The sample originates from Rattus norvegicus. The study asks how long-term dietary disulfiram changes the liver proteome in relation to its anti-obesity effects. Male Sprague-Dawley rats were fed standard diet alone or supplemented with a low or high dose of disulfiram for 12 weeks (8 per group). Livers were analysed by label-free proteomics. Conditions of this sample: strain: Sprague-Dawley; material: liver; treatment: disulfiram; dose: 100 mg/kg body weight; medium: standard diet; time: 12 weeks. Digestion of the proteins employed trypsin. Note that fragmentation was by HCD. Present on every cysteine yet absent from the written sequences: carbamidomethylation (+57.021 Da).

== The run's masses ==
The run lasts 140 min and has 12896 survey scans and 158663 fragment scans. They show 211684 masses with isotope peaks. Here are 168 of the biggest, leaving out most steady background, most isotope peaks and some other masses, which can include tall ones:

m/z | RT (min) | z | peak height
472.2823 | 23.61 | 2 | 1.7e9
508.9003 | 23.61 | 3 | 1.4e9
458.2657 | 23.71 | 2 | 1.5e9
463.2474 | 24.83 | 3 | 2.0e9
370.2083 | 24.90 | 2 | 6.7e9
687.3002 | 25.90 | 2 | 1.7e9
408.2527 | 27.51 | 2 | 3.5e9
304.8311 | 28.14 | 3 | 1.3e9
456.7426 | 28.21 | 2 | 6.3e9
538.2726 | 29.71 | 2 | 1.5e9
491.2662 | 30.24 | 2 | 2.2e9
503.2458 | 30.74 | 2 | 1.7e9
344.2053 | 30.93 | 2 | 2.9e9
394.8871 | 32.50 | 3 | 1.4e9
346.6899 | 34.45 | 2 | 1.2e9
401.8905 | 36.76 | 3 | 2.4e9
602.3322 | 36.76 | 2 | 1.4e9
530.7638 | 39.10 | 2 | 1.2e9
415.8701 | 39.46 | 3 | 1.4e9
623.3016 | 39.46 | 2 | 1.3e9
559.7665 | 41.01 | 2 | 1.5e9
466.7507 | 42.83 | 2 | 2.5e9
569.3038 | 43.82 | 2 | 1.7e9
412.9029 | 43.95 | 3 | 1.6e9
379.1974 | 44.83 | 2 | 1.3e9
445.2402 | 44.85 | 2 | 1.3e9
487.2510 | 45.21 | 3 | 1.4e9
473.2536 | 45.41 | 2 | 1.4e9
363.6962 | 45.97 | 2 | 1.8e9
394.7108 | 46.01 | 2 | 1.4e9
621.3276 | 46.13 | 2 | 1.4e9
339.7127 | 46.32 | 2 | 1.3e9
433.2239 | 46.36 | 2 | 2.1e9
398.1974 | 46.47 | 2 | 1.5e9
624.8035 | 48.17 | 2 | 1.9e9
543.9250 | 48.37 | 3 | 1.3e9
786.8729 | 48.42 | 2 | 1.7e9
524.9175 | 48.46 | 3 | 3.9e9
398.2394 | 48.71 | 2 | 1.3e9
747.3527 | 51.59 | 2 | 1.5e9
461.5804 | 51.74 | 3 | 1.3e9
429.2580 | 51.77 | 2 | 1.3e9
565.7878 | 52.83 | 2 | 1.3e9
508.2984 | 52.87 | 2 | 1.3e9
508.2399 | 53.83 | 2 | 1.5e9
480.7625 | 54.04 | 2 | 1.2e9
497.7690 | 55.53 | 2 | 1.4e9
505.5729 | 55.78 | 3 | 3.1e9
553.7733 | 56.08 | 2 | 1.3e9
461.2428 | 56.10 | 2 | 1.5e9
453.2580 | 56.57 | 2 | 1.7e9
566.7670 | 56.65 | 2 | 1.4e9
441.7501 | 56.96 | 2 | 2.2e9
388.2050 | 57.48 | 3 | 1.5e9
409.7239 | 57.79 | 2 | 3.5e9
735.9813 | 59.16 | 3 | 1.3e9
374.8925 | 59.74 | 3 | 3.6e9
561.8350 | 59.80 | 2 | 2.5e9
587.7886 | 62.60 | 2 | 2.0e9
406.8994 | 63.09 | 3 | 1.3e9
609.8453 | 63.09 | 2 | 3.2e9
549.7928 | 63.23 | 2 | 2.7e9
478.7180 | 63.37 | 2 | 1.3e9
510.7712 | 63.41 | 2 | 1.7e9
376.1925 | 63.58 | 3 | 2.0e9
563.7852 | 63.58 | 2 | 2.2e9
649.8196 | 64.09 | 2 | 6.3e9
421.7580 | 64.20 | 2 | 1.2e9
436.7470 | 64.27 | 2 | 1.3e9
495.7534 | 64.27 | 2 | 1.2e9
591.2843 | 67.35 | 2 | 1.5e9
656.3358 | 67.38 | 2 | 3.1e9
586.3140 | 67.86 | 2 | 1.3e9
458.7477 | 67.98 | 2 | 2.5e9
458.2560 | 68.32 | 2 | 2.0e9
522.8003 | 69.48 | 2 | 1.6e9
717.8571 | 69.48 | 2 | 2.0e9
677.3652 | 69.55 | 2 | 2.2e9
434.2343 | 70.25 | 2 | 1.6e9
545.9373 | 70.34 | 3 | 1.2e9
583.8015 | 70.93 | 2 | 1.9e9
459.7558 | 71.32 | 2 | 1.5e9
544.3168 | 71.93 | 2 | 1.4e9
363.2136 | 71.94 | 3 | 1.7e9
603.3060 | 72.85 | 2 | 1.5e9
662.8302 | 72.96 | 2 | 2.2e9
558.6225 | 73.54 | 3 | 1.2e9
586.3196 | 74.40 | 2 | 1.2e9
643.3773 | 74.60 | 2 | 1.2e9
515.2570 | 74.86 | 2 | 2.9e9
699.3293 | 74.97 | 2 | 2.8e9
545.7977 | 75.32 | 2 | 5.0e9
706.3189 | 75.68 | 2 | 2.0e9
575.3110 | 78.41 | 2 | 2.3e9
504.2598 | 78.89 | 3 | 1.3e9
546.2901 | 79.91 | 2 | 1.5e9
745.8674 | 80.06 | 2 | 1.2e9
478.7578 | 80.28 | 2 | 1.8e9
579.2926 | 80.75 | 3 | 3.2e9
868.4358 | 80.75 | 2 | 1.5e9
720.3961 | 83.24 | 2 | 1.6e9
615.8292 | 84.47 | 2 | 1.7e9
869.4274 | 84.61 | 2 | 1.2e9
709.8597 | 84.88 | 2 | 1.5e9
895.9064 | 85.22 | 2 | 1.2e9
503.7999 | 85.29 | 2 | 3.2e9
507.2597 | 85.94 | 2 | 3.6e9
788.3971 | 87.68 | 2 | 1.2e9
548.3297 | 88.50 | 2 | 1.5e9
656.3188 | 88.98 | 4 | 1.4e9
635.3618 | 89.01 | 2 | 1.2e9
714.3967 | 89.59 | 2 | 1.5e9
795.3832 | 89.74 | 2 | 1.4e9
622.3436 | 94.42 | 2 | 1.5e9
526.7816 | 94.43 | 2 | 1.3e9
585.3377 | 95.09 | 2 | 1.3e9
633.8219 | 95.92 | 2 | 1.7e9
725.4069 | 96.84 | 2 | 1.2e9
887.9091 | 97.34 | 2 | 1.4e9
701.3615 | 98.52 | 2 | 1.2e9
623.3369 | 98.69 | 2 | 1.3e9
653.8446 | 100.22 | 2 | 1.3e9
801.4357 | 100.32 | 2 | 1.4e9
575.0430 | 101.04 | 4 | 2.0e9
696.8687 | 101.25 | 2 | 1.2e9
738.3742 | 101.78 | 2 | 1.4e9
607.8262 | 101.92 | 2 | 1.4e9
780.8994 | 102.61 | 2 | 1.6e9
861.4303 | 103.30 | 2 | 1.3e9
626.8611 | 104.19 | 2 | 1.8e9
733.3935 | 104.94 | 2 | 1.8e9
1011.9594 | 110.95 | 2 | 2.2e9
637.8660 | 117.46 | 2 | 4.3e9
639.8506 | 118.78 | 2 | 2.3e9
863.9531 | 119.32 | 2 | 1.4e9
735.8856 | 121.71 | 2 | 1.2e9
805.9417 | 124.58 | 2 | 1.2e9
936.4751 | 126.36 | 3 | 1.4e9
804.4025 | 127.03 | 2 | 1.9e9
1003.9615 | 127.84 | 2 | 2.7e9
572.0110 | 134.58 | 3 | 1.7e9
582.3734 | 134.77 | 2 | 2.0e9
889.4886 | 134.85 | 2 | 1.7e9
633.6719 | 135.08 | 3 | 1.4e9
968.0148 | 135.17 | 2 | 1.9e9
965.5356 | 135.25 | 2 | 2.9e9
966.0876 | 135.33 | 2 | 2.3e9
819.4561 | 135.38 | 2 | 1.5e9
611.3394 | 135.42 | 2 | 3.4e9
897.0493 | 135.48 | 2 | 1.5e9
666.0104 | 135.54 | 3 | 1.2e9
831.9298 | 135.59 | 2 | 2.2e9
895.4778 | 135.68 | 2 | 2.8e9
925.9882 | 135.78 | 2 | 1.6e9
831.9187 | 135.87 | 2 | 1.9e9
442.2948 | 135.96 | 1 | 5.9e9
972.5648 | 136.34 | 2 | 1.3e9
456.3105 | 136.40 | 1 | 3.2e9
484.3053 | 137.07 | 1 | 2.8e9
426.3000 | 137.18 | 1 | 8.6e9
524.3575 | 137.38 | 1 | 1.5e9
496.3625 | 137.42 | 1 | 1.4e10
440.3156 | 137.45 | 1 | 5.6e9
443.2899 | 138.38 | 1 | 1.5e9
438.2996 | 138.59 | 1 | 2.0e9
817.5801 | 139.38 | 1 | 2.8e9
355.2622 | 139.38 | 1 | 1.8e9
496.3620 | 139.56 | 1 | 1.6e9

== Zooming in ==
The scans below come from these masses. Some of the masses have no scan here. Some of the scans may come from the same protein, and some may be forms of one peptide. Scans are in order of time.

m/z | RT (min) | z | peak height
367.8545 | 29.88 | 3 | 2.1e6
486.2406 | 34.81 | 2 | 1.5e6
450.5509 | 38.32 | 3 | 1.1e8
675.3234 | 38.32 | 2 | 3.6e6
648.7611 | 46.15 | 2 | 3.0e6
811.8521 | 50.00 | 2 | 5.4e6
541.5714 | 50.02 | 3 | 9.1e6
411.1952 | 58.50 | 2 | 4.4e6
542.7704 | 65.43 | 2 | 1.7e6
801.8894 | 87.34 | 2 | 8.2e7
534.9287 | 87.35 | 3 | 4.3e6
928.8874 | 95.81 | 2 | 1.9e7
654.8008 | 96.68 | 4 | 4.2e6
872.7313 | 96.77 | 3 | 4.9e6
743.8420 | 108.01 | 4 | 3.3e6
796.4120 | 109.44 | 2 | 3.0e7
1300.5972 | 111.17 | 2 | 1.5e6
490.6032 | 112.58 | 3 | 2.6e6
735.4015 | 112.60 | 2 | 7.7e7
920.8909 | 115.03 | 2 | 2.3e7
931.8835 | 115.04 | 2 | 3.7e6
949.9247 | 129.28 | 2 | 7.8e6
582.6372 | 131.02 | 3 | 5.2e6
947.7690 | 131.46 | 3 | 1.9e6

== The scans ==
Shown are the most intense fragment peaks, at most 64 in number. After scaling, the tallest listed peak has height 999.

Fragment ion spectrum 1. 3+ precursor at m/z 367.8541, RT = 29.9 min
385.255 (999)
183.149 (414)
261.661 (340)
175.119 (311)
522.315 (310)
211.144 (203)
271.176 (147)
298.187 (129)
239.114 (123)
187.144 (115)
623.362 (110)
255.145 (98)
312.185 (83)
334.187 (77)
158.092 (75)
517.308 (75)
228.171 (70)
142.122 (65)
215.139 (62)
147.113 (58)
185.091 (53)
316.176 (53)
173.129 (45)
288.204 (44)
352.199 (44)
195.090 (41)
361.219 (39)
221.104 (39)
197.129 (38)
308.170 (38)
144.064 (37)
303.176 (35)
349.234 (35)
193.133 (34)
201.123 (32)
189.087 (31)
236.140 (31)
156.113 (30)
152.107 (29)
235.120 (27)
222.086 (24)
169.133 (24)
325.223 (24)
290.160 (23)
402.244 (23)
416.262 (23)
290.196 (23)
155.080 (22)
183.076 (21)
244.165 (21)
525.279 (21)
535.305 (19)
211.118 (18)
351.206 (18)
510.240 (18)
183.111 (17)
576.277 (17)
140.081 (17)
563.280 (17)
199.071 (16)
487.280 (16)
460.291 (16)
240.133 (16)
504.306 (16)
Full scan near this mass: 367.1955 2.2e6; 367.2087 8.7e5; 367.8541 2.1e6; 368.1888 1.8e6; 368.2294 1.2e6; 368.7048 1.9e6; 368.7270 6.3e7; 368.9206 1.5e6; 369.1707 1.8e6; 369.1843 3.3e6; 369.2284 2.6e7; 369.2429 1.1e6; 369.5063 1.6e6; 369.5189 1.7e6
Peak labels:
- y1-NH3, 158.09
- y1, 175.12
- b2-H2O, 185.09
- y2, 303.18
- y3, 416.26
Plausible peptides:
- TTQSMHLQR, probability 90%
Source protein: Rho GTPase-activating protein 12 (Arhgap12, A0A8I6AN18)

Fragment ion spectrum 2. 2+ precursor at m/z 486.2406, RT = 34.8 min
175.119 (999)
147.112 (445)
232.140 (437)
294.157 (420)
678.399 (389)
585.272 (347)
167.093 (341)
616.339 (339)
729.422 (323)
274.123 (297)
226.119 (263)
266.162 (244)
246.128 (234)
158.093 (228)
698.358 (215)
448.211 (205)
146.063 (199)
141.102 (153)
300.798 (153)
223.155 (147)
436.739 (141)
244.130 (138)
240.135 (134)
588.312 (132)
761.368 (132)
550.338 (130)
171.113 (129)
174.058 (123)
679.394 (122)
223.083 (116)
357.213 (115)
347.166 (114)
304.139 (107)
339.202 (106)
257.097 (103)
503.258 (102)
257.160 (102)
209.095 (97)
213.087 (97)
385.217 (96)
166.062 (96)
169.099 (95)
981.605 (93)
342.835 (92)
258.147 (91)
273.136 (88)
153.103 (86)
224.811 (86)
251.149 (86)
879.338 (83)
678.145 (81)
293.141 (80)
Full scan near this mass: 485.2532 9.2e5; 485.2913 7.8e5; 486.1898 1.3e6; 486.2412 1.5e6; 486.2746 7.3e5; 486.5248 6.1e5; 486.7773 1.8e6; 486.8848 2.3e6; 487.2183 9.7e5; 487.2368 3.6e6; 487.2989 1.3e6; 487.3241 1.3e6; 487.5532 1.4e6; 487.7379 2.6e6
Peak labels:
- y1-NH3, 158.09
- y1, 175.12
- y2, 232.14
- a2, 246.13
- b2, 274.12
- y5++, 293.14
- y3, 347.17
- y4, 448.21
- y5, 585.27
- y6, 698.36
Plausible peptides:
- ICIHTN[+0.9840]GR, probability 99%
Source protein: Cathepsin B (Ctsb, P00787)

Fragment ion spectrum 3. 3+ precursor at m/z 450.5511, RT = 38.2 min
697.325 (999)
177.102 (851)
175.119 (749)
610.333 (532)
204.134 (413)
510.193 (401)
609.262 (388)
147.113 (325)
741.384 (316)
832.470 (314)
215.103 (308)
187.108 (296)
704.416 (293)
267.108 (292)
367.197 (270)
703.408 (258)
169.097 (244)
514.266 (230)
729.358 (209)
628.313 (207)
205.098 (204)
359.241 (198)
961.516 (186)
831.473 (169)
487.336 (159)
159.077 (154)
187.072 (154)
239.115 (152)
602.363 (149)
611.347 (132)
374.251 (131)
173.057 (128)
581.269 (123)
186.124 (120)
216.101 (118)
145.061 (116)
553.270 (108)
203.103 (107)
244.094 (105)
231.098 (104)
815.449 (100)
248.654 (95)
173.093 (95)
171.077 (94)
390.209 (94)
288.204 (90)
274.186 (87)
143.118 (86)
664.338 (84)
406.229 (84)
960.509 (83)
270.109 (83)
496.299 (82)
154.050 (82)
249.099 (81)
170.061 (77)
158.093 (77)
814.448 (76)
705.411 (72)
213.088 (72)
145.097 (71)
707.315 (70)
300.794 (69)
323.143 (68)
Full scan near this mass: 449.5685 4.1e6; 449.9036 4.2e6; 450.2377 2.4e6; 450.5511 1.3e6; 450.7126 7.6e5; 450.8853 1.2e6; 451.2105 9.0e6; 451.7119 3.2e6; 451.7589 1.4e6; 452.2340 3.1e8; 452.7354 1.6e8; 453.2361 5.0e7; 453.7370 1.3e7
Peak labels:
- y1-NH3, 158.09
- y1, 175.12
- a2, 239.12
- internal-AGD, 244.09
- y4++, 248.65
- b2-H2O, 249.10
- b2, 267.11
- y2, 288.20
- y3, 359.24
- y4, 496.30
- b5, 510.19
- a6, 581.27
- b6, 609.26
- y6, 610.33
- y7, 741.38
Plausible peptides:
- HEAGDVMGGHAIR, probability 99%
Source protein: Cathepsin B (Ctsb, P00787)
Likely also present: VDATEQTDLAKR/3 at m/z 449.57, with b2 215.10, y3 374.25, y4 487.34, y5 602.36, y6 703.41, y7 831.47, y8 960.51

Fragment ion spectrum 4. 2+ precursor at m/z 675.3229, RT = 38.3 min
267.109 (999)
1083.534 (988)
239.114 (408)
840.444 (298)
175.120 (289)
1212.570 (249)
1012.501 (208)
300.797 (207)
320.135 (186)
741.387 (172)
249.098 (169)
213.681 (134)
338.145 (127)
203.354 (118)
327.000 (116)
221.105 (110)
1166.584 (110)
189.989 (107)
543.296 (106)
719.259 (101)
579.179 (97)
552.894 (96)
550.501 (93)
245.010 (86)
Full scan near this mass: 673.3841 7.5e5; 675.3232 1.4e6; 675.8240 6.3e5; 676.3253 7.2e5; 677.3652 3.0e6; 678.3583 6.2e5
Same neutral mass as scan 3, in a different charge state and at about the same time. Recurring here: that scan's b2, y1 and y7.
Peak labels:
- y1, 175.12
- a2, 239.11
- b2-H2O, 249.10
- b2, 267.11
- b3-H2O, 320.14
- b3, 338.15
- y7, 741.39
- y8, 840.44
- y10, 1012.50
- y11, 1083.53
- y12, 1212.57
Plausible peptides:
- HEAGDVMGGHAIR, probability 99%
Source protein: Cathepsin B (Ctsb, P00787)

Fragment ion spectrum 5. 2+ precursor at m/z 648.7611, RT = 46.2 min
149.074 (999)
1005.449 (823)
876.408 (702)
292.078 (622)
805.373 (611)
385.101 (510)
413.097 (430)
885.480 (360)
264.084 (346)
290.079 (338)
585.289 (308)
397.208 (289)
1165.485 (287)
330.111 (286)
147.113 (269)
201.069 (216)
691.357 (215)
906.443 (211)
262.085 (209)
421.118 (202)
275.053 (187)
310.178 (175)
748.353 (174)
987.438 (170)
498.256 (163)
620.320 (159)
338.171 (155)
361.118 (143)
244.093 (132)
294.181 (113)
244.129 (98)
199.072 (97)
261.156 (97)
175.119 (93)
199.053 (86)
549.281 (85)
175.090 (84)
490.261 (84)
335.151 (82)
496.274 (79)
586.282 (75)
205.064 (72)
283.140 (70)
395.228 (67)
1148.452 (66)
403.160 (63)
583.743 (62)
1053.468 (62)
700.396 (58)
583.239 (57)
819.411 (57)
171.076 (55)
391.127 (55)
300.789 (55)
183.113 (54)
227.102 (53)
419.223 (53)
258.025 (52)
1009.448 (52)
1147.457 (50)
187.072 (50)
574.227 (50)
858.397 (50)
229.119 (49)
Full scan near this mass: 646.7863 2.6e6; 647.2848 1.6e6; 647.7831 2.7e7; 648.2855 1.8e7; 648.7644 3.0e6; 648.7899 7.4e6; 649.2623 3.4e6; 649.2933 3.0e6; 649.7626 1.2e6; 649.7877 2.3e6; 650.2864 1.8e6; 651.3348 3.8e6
Peak labels:
- y1, 147.11
- internal-CE-CO, 262.09
- a2, 264.08
- internal-CE, 290.08
- b2, 292.08
- y2, 310.18
- internal-CEA, 361.12
- y3, 397.21
- b3, 421.12
- y4, 498.26
- y10++, 583.24
- y10++ isotope, 583.74
- y5, 585.29
- y6, 748.35
- y7, 805.37
- y8-H2O, 858.40
- y8, 876.41
- y9-H2O, 987.44
- y9, 1005.45
- y10-NH3, 1148.45
- y10, 1165.49
Plausible peptides:
- MCEAGYSTSYK, probability 90%
Source protein: Cathepsin B (Ctsb, P00787)

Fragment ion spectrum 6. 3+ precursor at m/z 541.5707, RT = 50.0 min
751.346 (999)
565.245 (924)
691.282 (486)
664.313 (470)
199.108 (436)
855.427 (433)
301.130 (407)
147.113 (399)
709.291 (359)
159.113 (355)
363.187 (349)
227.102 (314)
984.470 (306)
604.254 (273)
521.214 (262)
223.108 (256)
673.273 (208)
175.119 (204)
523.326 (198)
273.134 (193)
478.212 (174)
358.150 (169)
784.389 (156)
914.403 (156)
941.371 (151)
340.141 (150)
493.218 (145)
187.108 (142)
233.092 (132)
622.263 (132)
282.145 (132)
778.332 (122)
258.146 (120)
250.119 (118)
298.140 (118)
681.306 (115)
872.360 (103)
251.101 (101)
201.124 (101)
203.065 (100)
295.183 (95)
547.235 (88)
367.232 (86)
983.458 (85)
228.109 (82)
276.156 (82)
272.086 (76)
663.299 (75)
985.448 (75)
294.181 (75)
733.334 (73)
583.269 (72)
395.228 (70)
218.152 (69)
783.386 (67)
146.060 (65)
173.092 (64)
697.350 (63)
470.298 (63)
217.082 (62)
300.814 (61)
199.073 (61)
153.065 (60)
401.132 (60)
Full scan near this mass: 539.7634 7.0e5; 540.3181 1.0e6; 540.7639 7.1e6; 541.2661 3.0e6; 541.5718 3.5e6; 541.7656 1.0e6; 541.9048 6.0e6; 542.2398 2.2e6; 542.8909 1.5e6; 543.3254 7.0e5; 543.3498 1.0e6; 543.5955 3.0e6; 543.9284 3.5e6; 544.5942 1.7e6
Peak labels:
- y1, 147.11
- internal-SV-CO, 159.11
- y3-H2O++, 173.09
- internal-SV, 187.11
- internal-SE-H2O, 199.07
- internal-SD, 203.07
- internal-SE, 217.08
- internal-SY-CO, 223.11
- internal-SY-H2O, 233.09
- internal-SY, 251.10
- y2-H2O, 258.15
- a2, 273.13
- y2, 276.16
- b2, 301.13
- b3-H2O, 340.14
- b3, 358.15
- y3, 363.19
- y4, 478.21
- a4, 493.22
- b4, 521.21
- y5-H2O, 547.24
- y5, 565.25
- b5-H2O, 604.25
- b5, 622.26
- y6, 664.31
- b6-H2O, 691.28
- b6, 709.29
- y7-H2O, 733.33
- y7, 751.35
- b7, 872.36
- y8, 914.40
- b8-H2O, 941.37
Plausible peptides:
- HYGYTSYSVSDSEK, probability 99%
Source protein: Cathepsin B (Ctsb, P00787)

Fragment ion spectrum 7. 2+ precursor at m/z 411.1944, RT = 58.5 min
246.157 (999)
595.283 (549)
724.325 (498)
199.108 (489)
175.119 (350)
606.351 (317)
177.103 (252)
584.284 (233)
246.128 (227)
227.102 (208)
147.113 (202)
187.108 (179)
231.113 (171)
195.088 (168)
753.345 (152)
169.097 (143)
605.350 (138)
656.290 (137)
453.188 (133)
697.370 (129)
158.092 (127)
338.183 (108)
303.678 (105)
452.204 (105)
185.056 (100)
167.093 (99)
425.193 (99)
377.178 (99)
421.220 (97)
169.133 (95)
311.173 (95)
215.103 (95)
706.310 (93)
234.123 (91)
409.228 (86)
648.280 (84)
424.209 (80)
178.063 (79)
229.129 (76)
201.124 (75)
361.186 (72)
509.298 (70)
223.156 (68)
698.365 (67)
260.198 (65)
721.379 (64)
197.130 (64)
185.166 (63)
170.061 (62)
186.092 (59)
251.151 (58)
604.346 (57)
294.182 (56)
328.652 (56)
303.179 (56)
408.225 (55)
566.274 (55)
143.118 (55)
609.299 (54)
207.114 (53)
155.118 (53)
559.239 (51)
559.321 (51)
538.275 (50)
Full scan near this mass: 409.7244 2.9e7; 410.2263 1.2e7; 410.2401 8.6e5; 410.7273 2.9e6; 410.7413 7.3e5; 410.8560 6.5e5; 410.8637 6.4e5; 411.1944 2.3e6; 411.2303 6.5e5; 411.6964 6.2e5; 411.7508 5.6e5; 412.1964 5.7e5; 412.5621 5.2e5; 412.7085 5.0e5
Peak labels:
- y1-NH3, 158.09
- y1, 175.12
- a2, 199.11
- b2, 227.10
- y2-NH3, 229.13
- y2, 246.16
- y3, 361.19
- y5, 595.28
- y6-H2O, 706.31
- y6, 724.33
Plausible peptides:
- PESFDAR, probability 98%
Source protein: Cathepsin B (Ctsb, P00787)

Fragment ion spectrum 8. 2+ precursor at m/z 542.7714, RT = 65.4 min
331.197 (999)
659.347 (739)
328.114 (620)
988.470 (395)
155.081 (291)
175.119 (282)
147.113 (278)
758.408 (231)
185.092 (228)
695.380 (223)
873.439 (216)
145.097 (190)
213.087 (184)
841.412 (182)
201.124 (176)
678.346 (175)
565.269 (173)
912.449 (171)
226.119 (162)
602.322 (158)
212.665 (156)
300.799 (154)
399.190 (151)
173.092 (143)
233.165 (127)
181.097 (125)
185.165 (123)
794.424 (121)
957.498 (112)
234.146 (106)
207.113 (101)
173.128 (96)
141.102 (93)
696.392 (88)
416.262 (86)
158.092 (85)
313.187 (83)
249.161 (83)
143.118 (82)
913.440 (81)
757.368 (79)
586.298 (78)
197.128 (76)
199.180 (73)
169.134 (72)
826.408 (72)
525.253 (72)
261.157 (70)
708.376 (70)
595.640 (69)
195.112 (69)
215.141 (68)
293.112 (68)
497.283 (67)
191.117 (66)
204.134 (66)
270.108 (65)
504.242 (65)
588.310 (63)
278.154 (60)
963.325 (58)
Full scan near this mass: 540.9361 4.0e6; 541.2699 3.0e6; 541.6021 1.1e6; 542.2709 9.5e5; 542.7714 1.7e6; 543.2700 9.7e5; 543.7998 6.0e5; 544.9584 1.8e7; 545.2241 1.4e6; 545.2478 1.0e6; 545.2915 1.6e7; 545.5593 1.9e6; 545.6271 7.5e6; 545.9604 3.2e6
Peak labels:
- a2, 145.10
- y1, 147.11
- b2-H2O, 155.08
- b2, 173.09
- b3-H2O, 226.12
- y2, 278.15
- y5, 565.27
- y6, 678.35
- y7, 841.41
- y8, 912.45
Plausible peptides:
- ATAYLSEAMK, probability 99%
Source protein: Nuclear receptor-binding factor 2 (Nrbf2, Q9QYK3)

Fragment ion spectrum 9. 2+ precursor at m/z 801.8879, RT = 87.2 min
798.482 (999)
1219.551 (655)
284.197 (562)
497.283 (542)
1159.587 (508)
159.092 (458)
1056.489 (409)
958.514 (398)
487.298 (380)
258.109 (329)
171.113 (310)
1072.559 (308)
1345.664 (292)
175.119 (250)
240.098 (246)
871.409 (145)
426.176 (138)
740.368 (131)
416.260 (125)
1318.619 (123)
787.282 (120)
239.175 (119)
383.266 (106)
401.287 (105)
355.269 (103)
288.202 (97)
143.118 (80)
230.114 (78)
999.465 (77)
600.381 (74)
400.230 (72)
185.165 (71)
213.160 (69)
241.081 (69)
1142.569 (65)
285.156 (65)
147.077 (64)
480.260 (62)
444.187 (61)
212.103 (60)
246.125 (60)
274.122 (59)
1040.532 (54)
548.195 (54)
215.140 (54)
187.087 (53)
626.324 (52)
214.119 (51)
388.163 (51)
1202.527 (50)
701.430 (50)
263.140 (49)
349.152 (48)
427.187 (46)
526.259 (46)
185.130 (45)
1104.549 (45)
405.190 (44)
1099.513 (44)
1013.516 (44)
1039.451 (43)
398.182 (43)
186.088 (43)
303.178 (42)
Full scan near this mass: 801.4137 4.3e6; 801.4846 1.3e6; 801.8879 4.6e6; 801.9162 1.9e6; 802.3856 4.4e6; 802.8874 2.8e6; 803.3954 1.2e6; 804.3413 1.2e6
Peak labels:
- imm W, 159.09
- y1, 175.12
- internal-IA, 185.13
- internal-TI, 215.14
- a2, 230.11
- b2-H2O, 240.10
- b2-NH3, 241.08
- b2, 258.11
- y2, 288.20
- internal-WSN, 388.16
- y3, 416.26
- b3-H2O, 426.18
- b3, 444.19
- y4, 487.30
- internal-WSNC, 548.20
- y5, 600.38
- y6, 701.43
- b6-H2O, 787.28
- y7, 798.48
- y8, 958.51
- y9, 1072.56
- y10-NH3, 1142.57
- y10, 1159.59
- y11, 1345.66
Plausible peptides:
- EQWSNCPTIAQIR, probability 99%
Source protein: Cathepsin B (Ctsb, P00787)
Likely also present: VALVYGQMNEPPGAR/2 at m/z 801.41, with b2 171.11, b3 284.20, y3 303.18, b4 383.27, y4 400.23, y5 497.28, y6 626.32, y7 740.37, y8 871.41, y9 999.47, y10 1056.49, y11 1219.55, y12 1318.62

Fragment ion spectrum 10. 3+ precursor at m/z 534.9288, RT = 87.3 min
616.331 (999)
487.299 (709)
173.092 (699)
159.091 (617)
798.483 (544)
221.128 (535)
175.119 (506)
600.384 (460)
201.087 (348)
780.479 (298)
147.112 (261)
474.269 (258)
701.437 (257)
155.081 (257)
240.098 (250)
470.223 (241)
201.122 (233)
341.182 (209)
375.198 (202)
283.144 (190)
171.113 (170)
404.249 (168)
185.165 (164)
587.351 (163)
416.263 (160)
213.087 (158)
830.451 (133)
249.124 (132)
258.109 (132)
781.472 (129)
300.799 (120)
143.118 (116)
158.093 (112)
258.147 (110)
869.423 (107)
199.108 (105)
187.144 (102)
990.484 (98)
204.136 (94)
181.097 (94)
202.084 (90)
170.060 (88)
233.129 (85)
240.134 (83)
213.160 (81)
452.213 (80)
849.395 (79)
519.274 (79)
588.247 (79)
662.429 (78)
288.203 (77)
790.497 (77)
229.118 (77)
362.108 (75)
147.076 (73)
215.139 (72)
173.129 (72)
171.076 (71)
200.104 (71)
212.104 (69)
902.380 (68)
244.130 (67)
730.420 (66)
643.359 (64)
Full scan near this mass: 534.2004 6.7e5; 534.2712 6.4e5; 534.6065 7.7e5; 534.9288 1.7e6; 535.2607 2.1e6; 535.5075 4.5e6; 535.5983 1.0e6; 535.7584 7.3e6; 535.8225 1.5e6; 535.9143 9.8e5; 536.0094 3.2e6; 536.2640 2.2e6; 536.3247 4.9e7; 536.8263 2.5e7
Same neutral mass as scan 9, in a different charge state and at about the same time. The peaks in common include that scan's b2, y1, y2, y3, y4, y5, y6 and y7.
Peak labels:
- y1-NH3, 158.09
- imm W, 159.09
- y1, 175.12
- b2-H2O, 240.10
- b2, 258.11
- y2, 288.20
- y3, 416.26
- y4, 487.30
- y5, 600.38
- y6, 701.44
- y7-H2O, 780.48
- y7, 798.48
Plausible peptides:
- EQWSNCPTIAQIR, probability 99%
Source protein: Cathepsin B (Ctsb, P00787)

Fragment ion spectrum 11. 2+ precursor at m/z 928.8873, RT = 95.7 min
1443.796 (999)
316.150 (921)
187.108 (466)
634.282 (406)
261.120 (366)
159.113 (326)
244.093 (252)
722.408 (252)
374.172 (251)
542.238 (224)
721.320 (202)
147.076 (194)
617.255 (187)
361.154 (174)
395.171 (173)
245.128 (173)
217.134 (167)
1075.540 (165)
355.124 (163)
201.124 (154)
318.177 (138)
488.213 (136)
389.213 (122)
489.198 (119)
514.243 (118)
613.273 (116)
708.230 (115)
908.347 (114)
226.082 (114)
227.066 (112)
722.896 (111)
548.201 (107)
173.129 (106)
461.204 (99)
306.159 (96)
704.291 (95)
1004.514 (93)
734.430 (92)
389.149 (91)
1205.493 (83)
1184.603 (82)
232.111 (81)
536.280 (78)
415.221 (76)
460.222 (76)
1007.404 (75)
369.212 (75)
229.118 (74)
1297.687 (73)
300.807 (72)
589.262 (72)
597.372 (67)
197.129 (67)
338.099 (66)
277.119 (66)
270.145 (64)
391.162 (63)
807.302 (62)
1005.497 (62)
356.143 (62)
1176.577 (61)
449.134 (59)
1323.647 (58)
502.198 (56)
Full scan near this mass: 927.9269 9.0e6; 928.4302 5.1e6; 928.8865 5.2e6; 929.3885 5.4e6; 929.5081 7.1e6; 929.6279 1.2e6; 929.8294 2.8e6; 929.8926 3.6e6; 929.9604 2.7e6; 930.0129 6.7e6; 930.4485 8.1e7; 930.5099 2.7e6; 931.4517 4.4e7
Peak labels:
- y1, 147.08
- a2, 173.13
- b2, 201.12
- y2-NH3, 244.09
- y2, 261.12
- b3, 361.15
- internal-PFE, 374.17
- internal-CVE, 389.15
- internal-FEN, 391.16
- internal-EM[+15.9949]GD, 449.13
- b4, 460.22
- internal-ESPF, 461.20
- internal-PFEN, 488.21
- b5, 589.26
- y5-NH3, 617.26
- y5, 634.28
- y6-NH3, 704.29
- y6, 721.32
- b8, 908.35
- b11-H2O, 1205.49
Plausible peptides:
- TVCVEM[+15.9949]GDVESPFENQ, probability 99%
Source protein: 4-trimethylaminobutyraldehyde dehydrogenase (Aldh9a1, A0A0G2JSI1)
Likely also present: SVEVPEELQLHSHLLK/2 at m/z 929.51, with b2 187.11, b3 316.15, b4 415.22, y5 597.37, y6 734.43, y12 1443.80

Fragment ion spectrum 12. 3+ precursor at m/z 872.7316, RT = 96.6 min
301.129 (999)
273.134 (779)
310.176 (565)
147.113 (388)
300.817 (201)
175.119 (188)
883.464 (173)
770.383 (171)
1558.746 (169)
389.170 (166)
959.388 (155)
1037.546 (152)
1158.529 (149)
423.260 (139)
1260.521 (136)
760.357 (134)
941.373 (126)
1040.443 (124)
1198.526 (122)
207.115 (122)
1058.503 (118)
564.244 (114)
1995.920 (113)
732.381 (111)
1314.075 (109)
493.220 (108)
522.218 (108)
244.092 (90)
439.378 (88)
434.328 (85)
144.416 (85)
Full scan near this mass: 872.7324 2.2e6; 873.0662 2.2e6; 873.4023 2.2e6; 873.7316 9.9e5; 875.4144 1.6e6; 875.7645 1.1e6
Relative to scan 6, this peptide measures about 993.48 Da heavier. The peaks in common include scan 6's b2 and y1. Shifted by that mass: that scan's y5 to 1558.75 (y13 here).
Peak labels:
- y1, 147.11
- a2, 273.13
- b2, 301.13
- y2, 310.18
- internal-SVSD, 389.17
- y3, 423.26
- b10-H2O++, 564.24
- y6, 770.38
- y7, 883.46
- b8-H2O, 941.37
- b8, 959.39
- b9-H2O, 1040.44
- y20++, 1158.53
- b11, 1260.52
- y13, 1558.75
Plausible peptides:
- HYGYTSYSVSDSEKEIM[+15.9949]AEIYK, probability 90%
Source protein: Cathepsin B (Ctsb, P00787)

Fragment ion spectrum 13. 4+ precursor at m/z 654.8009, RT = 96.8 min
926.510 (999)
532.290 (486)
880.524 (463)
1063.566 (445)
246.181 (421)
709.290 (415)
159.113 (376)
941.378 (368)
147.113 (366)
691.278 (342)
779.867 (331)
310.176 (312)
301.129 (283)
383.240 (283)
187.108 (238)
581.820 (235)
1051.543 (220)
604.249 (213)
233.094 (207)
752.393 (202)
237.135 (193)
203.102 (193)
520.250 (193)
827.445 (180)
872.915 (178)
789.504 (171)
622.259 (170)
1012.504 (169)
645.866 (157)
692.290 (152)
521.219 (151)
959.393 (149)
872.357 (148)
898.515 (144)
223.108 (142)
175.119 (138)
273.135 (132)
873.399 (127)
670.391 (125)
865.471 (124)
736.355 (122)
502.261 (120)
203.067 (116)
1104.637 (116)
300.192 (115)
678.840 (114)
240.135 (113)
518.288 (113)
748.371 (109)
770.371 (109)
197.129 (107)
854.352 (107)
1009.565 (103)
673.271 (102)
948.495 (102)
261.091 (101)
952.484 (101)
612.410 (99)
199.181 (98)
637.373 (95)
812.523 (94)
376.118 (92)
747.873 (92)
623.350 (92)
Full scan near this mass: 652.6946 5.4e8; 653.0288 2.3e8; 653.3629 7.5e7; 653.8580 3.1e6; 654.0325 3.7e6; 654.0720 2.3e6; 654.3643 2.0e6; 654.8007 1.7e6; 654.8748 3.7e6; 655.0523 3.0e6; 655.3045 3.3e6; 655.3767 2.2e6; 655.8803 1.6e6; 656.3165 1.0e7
Same neutral mass as scan 12, at another charge and at about the same time. Shared peaks include that scan's b2, b8, y1, y2 and y6.
Peak labels:
- y1, 147.11
- a2, 273.14
- b2, 301.13
- y2, 310.18
- y13+++, 520.25
- b4, 521.22
- b5-H2O, 604.25
- b5, 622.26
- y5, 623.35
- y11++, 678.84
- b6-H2O, 691.28
- b6, 709.29
- y12++, 736.36
- y13-CH4SO++, 747.87
- y13-CH4SO++ isotope, 748.37
- y6, 770.37
- y13++, 779.87
- b7-H2O, 854.35
- b7, 872.36
- y15++, 872.92
- b8-H2O, 941.38
- b8, 959.39
- y8, 1012.50
Plausible peptides:
- HYGYTSYSVSDSEKEIM[+15.9949]AEIYK, probability 99%
Source protein: Cathepsin B (Ctsb, P00787)
Likely also present: EFSRPPLVHVK/2 at m/z 654.88, with y2 246.18, y3 383.24, b7 827.45, b8 926.51, b9 1063.57

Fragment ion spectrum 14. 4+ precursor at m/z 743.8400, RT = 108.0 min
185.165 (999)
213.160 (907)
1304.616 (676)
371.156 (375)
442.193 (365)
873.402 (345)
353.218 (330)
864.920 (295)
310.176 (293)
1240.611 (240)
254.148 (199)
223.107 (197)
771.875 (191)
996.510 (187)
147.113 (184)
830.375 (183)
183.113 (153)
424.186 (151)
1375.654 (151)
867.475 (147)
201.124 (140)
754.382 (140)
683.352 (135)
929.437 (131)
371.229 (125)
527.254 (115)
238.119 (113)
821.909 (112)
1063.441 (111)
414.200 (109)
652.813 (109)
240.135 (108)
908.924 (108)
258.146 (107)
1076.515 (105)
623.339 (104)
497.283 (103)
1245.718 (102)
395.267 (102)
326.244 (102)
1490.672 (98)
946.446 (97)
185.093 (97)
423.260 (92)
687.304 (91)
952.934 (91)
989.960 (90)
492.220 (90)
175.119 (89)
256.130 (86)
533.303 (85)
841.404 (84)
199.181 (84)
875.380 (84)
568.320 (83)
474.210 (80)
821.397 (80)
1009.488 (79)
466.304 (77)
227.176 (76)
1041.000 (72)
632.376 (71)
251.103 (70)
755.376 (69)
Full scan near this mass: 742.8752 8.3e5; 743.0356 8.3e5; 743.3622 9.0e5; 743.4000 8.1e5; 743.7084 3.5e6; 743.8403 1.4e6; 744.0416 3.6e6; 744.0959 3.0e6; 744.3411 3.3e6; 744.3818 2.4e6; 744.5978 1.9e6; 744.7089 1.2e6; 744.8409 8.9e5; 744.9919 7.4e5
Compared with scan 13, this peptide measures about 356.16 Da heavier. Recurring here: that scan's y1, y2 and y5.
Peak labels:
- y1, 147.11
- y2, 310.18
- internal-KEI-H2O, 353.22
- internal-KEI, 371.23
- y3, 423.26
- b4-H2O, 492.22
- y5, 623.34
- y6, 754.38
- y13++, 771.88
- y14++, 821.40
- y15++, 864.92
- y7, 867.48
- b7-H2O, 875.38
- y16++, 946.45
- y17++, 989.96
- y8, 996.51
- b9-H2O, 1063.44
Plausible peptides:
- EDKHYGYTSYSVSDSEKEIMAEIYK, probability 90%
Source protein: Cathepsin B (Ctsb, P00787)

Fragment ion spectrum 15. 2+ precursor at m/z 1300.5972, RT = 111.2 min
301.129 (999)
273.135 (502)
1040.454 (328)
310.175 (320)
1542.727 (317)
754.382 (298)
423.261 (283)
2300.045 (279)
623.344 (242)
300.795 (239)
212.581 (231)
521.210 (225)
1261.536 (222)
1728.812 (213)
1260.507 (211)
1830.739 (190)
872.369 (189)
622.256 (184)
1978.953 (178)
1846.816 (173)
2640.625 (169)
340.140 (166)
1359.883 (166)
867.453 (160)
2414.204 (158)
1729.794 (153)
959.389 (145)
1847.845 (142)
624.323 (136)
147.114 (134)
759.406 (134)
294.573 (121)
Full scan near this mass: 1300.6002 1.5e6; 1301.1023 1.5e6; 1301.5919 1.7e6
Relative to scan 12, this peptide measures about 15.99 Da lighter. Recurring here: that scan's b2, b8, b11, y1, y2 and y3. Moved by the same mass: scan 12's y6 to 754.38, y7 to 867.45, y13 to 1542.73.
Peak labels:
- y1, 147.11
- a2, 273.14
- b2, 301.13
- y2, 310.18
- b3-H2O, 340.14
- y3, 423.26
- b4, 521.21
- b5, 622.26
- y5, 623.34
- y6, 754.38
- y7, 867.45
- b7, 872.37
- b8, 959.39
- b9-H2O, 1040.45
- b11, 1260.51
- y13, 1542.73
- y15, 1728.81
- b16, 1846.82
- y17, 1978.95
- y20, 2300.05
Plausible peptides:
- HYGYTSYSVSDSEKEIMAEIYK, probability 99%
Source protein: Cathepsin B (Ctsb, P00787)

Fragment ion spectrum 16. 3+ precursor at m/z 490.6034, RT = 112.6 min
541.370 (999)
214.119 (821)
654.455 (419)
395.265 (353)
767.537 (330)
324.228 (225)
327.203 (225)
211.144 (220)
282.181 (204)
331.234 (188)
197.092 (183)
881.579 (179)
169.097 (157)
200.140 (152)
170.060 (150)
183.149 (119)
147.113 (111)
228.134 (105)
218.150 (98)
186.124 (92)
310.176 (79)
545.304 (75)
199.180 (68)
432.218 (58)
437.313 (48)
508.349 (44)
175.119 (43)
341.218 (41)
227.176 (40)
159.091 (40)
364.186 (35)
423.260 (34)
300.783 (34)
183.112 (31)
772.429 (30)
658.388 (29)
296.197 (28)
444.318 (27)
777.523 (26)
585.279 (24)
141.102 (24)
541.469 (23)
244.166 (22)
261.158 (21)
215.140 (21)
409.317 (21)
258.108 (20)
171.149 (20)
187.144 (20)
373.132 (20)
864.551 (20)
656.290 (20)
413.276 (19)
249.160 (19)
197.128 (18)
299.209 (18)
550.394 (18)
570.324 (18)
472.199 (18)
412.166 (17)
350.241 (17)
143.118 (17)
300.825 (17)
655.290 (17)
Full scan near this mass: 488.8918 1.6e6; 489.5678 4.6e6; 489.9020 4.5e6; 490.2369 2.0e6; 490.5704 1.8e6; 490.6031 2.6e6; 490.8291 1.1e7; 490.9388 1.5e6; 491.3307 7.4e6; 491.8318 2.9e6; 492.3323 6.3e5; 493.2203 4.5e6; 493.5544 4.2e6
Peak labels:
- y1, 175.12
- b2-H2O, 197.09
- y3, 432.22
- b4, 472.20
- y4, 545.30
- b5, 585.28
- y5, 658.39
- y6, 772.43
Plausible peptides:
- VDQEIINIIQER, probability 90%
Source protein: NADH dehydrogenase [ubiquinone] 1 beta subcomplex subunit 10 (Ndufb10, A6HCX0)

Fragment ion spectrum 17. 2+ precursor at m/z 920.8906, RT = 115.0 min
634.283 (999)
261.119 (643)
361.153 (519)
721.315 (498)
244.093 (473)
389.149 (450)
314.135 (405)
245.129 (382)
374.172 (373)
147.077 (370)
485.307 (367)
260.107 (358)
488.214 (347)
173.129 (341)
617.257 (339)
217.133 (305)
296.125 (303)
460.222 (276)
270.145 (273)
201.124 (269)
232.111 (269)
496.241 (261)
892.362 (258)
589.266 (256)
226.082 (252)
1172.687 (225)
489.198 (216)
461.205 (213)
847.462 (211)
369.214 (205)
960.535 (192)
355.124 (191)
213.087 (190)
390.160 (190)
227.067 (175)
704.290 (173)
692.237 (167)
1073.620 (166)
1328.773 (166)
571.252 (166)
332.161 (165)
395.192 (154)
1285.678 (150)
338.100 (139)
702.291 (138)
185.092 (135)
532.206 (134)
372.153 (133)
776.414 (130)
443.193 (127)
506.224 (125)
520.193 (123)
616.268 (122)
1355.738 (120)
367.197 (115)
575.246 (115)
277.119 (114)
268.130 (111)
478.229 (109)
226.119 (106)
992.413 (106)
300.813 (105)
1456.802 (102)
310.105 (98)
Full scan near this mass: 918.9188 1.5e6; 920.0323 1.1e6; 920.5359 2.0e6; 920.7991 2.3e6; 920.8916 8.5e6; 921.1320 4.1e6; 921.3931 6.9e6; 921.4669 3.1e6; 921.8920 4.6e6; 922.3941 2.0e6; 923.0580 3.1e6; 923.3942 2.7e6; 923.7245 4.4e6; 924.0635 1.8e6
Compared with scan 11, the neutral mass is about 15.99 Da lighter. The peaks in common include that scan's b2, b3, b4, b5, y1, y2, y5 and y6. Shifted by that mass: that scan's b8 to 892.36.
Peak labels:
- y1, 147.08
- a2, 173.13
- b2, 201.12
- y2-NH3, 244.09
- y2, 261.12
- internal-ESP-H2O, 296.13
- internal-ESP, 314.14
- internal-SPF, 332.16
- b3, 361.15
- y3-H2O, 372.15
- internal-PFE, 374.17
- internal-CVE, 389.15
- y3, 390.16
- b4, 460.22
- internal-ESPF, 461.21
- internal-VCVE, 488.21
- internal-CVEM, 520.19
- b5-H2O, 571.25
- b5, 589.27
- y5-H2O, 616.27
- y5-NH3, 617.26
- y5, 634.28
- b6-H2O, 702.29
- y6-NH3, 704.29
- y6, 721.32
- b8, 892.36
Plausible peptides:
- TVCVEMGDVESPFENQ, probability 99%
Source protein: 4-trimethylaminobutyraldehyde dehydrogenase (Aldh9a1, A0A0G2JSI1)

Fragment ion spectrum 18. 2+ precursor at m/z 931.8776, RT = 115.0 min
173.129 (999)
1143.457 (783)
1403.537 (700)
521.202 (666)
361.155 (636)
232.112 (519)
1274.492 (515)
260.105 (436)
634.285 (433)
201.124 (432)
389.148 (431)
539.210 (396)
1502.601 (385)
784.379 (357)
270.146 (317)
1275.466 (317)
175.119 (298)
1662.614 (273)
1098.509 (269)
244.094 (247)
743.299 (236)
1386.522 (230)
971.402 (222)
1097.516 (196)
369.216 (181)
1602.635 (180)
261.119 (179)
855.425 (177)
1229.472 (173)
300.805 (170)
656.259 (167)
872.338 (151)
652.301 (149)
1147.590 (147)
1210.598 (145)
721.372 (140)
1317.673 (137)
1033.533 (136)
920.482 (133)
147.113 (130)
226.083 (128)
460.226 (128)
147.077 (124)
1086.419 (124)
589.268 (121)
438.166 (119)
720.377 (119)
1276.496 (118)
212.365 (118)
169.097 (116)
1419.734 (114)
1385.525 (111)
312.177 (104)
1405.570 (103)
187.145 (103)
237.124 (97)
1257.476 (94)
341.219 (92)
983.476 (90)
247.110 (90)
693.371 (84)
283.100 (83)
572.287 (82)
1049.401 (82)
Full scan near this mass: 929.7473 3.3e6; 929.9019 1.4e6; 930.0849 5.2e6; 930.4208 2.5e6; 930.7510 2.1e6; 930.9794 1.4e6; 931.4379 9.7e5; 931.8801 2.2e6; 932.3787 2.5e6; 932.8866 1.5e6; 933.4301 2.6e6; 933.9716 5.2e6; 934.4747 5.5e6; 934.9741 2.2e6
Compared with scan 17, this peptide measures about 21.97 Da heavier. Shared peaks include scan 17's b2, b3, b4, b5, y1 and y2. Moved by the same mass: that scan's y5 to 656.26, y6 to 743.30.
Peak labels:
- y1, 147.08
- a2, 173.13
- b2, 201.12
- internal-VC-CO, 232.11
- y2-NH3, 244.09
- internal-VC, 260.11
- y2, 261.12
- b3, 361.16
- internal-CVE, 389.15
- b4, 460.23
- b5, 589.27
- y5, 656.26
- y6, 743.30
- y7, 872.34
- y8, 971.40
- y9, 1086.42
- y10, 1143.46
- y11-NH3, 1257.48
- y11, 1274.49
- y12-H2O, 1385.53
- y12-NH3, 1386.52
- y12, 1403.54
- y13, 1502.60
- b14, 1602.64
- y14, 1662.61
Plausible peptides:
- TVCVEMGDVESPFENQ and a sodium ion in place of a proton (+21.982 Da), position not fixed by the fragments, probability 90%
Source protein: 4-trimethylaminobutyraldehyde dehydrogenase (Aldh9a1, A0A0G2JSI1)

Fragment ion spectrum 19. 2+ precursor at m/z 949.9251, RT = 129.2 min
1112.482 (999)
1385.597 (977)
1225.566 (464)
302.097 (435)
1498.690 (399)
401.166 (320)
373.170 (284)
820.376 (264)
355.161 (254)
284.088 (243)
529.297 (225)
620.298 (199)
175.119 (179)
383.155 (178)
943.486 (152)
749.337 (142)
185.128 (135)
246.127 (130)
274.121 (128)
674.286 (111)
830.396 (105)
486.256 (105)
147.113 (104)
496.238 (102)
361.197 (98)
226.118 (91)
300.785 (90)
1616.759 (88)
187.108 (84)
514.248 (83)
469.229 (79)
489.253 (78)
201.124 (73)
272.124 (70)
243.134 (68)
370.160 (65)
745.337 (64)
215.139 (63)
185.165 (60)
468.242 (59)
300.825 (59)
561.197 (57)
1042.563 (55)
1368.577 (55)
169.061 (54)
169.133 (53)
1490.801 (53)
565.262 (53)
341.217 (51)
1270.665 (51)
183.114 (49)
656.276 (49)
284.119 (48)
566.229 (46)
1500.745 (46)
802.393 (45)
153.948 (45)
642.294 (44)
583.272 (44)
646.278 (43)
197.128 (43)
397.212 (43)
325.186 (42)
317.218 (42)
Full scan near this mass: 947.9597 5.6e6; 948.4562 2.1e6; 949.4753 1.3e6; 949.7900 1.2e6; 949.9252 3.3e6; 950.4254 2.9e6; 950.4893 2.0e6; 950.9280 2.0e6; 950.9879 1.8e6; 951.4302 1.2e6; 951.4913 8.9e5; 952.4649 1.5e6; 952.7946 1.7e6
Peak labels:
- b2-H2O, 169.06
- y1, 175.12
- internal-IC-CO, 246.13
- internal-GDV, 272.12
- internal-IC, 274.12
- b3-H2O, 284.09
- b3, 302.10
- y2, 361.20
- a4, 373.17
- b4-H2O, 383.16
- b4, 401.17
- a5, 486.26
- y3, 489.25
- b5-H2O, 496.24
- b5, 514.25
- internal-CIYE, 566.23
- y4, 620.30
- b6-H2O, 656.28
- b6, 674.29
- y5, 749.34
- y6, 820.38
- y8, 1112.48
- y9, 1225.57
- y10-NH3, 1368.58
- y10, 1385.60
- y11, 1498.69
Plausible peptides:
- EGDVICIYEAEMQWR, probability 99%
Source protein: NADH dehydrogenase [ubiquinone] 1 beta subcomplex subunit 10 (Ndufb10, A6HCX0)

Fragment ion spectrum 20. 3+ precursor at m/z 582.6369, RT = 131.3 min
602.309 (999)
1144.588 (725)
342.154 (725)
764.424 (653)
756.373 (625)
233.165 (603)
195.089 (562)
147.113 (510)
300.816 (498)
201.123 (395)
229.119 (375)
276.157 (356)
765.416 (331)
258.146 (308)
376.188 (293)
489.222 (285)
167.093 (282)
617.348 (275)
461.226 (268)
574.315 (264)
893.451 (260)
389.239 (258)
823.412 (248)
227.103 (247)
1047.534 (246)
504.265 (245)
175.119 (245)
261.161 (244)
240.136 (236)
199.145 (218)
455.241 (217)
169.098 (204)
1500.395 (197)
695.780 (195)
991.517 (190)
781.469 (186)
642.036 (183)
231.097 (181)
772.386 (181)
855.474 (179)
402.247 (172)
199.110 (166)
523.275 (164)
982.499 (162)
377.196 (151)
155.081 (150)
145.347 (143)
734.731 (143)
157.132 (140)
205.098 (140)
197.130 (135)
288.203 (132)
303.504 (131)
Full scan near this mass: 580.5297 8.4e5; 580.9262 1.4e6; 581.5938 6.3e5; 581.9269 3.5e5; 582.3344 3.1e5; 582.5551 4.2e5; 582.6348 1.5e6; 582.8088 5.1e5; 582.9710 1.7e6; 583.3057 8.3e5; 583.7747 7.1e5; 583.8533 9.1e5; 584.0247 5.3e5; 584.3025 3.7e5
Peak labels:
- y1, 147.11
- internal-PG, 155.08
- internal-GH-CO, 167.09
- internal-GH, 195.09
- internal-LD-CO, 201.12
- internal-FG, 205.10
- internal-PE, 227.10
- internal-LD, 229.12
- a2, 233.17
- y2-H2O, 258.15
- b2, 261.16
- y2, 276.16
- internal-FGH, 342.15
- internal-FLD, 376.19
- y3, 389.24
- b4, 455.24
- internal-FGHF, 489.22
- y4, 504.27
- a5, 574.32
- b5, 602.31
- y5, 617.35
- b7, 756.37
- y6, 764.42
- y7, 893.45
- y9, 1047.53
- y10, 1144.59
Plausible peptides:
- LFGHFPGPEFLDIEK, probability 99%
Source protein: Rho GTPase-activating protein 12 (Arhgap12, A0A8I6AN18)

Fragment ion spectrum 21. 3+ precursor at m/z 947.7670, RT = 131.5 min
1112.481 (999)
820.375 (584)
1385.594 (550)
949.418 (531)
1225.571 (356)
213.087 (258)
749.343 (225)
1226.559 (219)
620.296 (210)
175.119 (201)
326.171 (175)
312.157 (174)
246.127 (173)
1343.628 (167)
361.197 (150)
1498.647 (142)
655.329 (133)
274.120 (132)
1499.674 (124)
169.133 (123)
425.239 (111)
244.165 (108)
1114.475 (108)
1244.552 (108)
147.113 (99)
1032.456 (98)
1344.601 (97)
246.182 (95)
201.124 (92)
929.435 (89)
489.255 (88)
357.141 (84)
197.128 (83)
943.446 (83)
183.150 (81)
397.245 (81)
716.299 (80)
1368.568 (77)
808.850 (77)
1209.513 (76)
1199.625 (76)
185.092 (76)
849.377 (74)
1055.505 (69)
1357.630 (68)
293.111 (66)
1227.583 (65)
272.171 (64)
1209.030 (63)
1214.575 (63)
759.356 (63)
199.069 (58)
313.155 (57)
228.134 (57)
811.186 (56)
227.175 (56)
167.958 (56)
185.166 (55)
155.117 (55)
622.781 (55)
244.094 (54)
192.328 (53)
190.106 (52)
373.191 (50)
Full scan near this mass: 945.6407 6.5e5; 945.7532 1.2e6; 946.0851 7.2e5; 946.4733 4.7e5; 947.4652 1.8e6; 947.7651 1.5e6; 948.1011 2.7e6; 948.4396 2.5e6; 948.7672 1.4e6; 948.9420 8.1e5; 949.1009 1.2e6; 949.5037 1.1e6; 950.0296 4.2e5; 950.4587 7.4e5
Against scan 19, this peptide measures about 942.44 Da heavier. Recurring here: scan 19's y2, y3, y4, y5, y6, y8, y9 and y10. Moved by the same mass: that scan's b3 to 1244.55 (b11 here).
Peak labels:
- a2, 169.13
- y1, 175.12
- internal-PD-CO, 185.09
- b2, 197.13
- internal-PD, 213.09
- internal-IC-CO, 246.13
- internal-IC, 274.12
- internal-YE, 293.11
- b3, 312.16
- internal-PDI, 326.17
- y2, 361.20
- internal-VIC, 373.19
- a4, 397.25
- b4, 425.24
- y3, 489.26
- y4, 620.30
- b11++, 622.78
- b6, 655.33
- y5, 749.34
- y6, 820.38
- b8, 943.45
- y7, 949.42
- y8, 1112.48
- y19++, 1209.03
- y9, 1225.57
- b11, 1244.55
- y10-NH3, 1368.57
- y10, 1385.59
Plausible peptides:
- VPDITECKEGDVICIYEAEMQWR, probability 99%
Source protein: NADH dehydrogenase [ubiquinone] 1 beta subcomplex subunit 10 (Ndufb10, A6HCX0)

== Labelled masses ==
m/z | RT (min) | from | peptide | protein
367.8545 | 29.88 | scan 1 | TTQSMHLQR | Arhgap12
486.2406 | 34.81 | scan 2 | ICIHTN[+0.9840]GR | Ctsb
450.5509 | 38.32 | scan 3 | HEAGDVMGGHAIR | Ctsb
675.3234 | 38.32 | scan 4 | HEAGDVMGGHAIR | Ctsb
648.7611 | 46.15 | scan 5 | MCEAGYSTSYK | Ctsb
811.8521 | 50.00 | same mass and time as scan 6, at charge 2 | HYGYTSYSVSDSEK | Ctsb
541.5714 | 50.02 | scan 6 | HYGYTSYSVSDSEK | Ctsb
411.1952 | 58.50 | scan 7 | PESFDAR | Ctsb
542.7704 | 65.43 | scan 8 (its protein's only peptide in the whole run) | ATAYLSEAMK | Nrbf2 (rests on one peptide)
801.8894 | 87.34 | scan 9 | EQWSNCPTIAQIR | Ctsb
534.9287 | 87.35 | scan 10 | EQWSNCPTIAQIR | Ctsb
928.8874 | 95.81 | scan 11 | TVCVEM[+15.9949]GDVESPFENQ | Aldh9a1
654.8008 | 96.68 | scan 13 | HYGYTSYSVSDSEKEIM[+15.9949]AEIYK | Ctsb
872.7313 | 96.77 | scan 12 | HYGYTSYSVSDSEKEIM[+15.9949]AEIYK | Ctsb
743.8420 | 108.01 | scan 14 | EDKHYGYTSYSVSDSEKEIMAEIYK | Ctsb
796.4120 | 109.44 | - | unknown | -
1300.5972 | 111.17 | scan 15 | HYGYTSYSVSDSEKEIMAEIYK | Ctsb
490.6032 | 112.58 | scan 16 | VDQEIINIIQER | Ndufb10
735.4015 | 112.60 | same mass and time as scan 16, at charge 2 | VDQEIINIIQER | Ndufb10
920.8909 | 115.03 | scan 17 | TVCVEMGDVESPFENQ | Aldh9a1
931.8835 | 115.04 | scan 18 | TVCVEMGDVESPFENQ + a sodium ion in place of a proton (+21.982 Da) (site open) | Aldh9a1
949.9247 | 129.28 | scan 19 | EGDVICIYEAEMQWR | Ndufb10
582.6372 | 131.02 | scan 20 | LFGHFPGPEFLDIEK | Arhgap12
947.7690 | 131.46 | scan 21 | VPDITECKEGDVICIYEAEMQWR | Ndufb10

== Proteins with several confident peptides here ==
- Scans 1 and 20: 2 peptides of Rho GTPase-activating protein 12 (Arhgap12, A0A8I6AN18). These scans cover residues 92-100 and 174-188 of its 843 residues.
- Scans 2, 3, 4, 5, 6, 7, 9, 10, 12, 13, 14 and 15: 8 peptides of Cathepsin B (Ctsb, P00787). These scans cover residues 81-100, 121-128, 210-245 and 269-281 of its 339 residues.
- Scans 16, 19 and 21: 3 peptides of NADH dehydrogenase [ubiquinone] 1 beta subcomplex subunit 10 (Ndufb10, A6HCX0). These scans cover residues 71-93 and 98-109 of its 176 residues.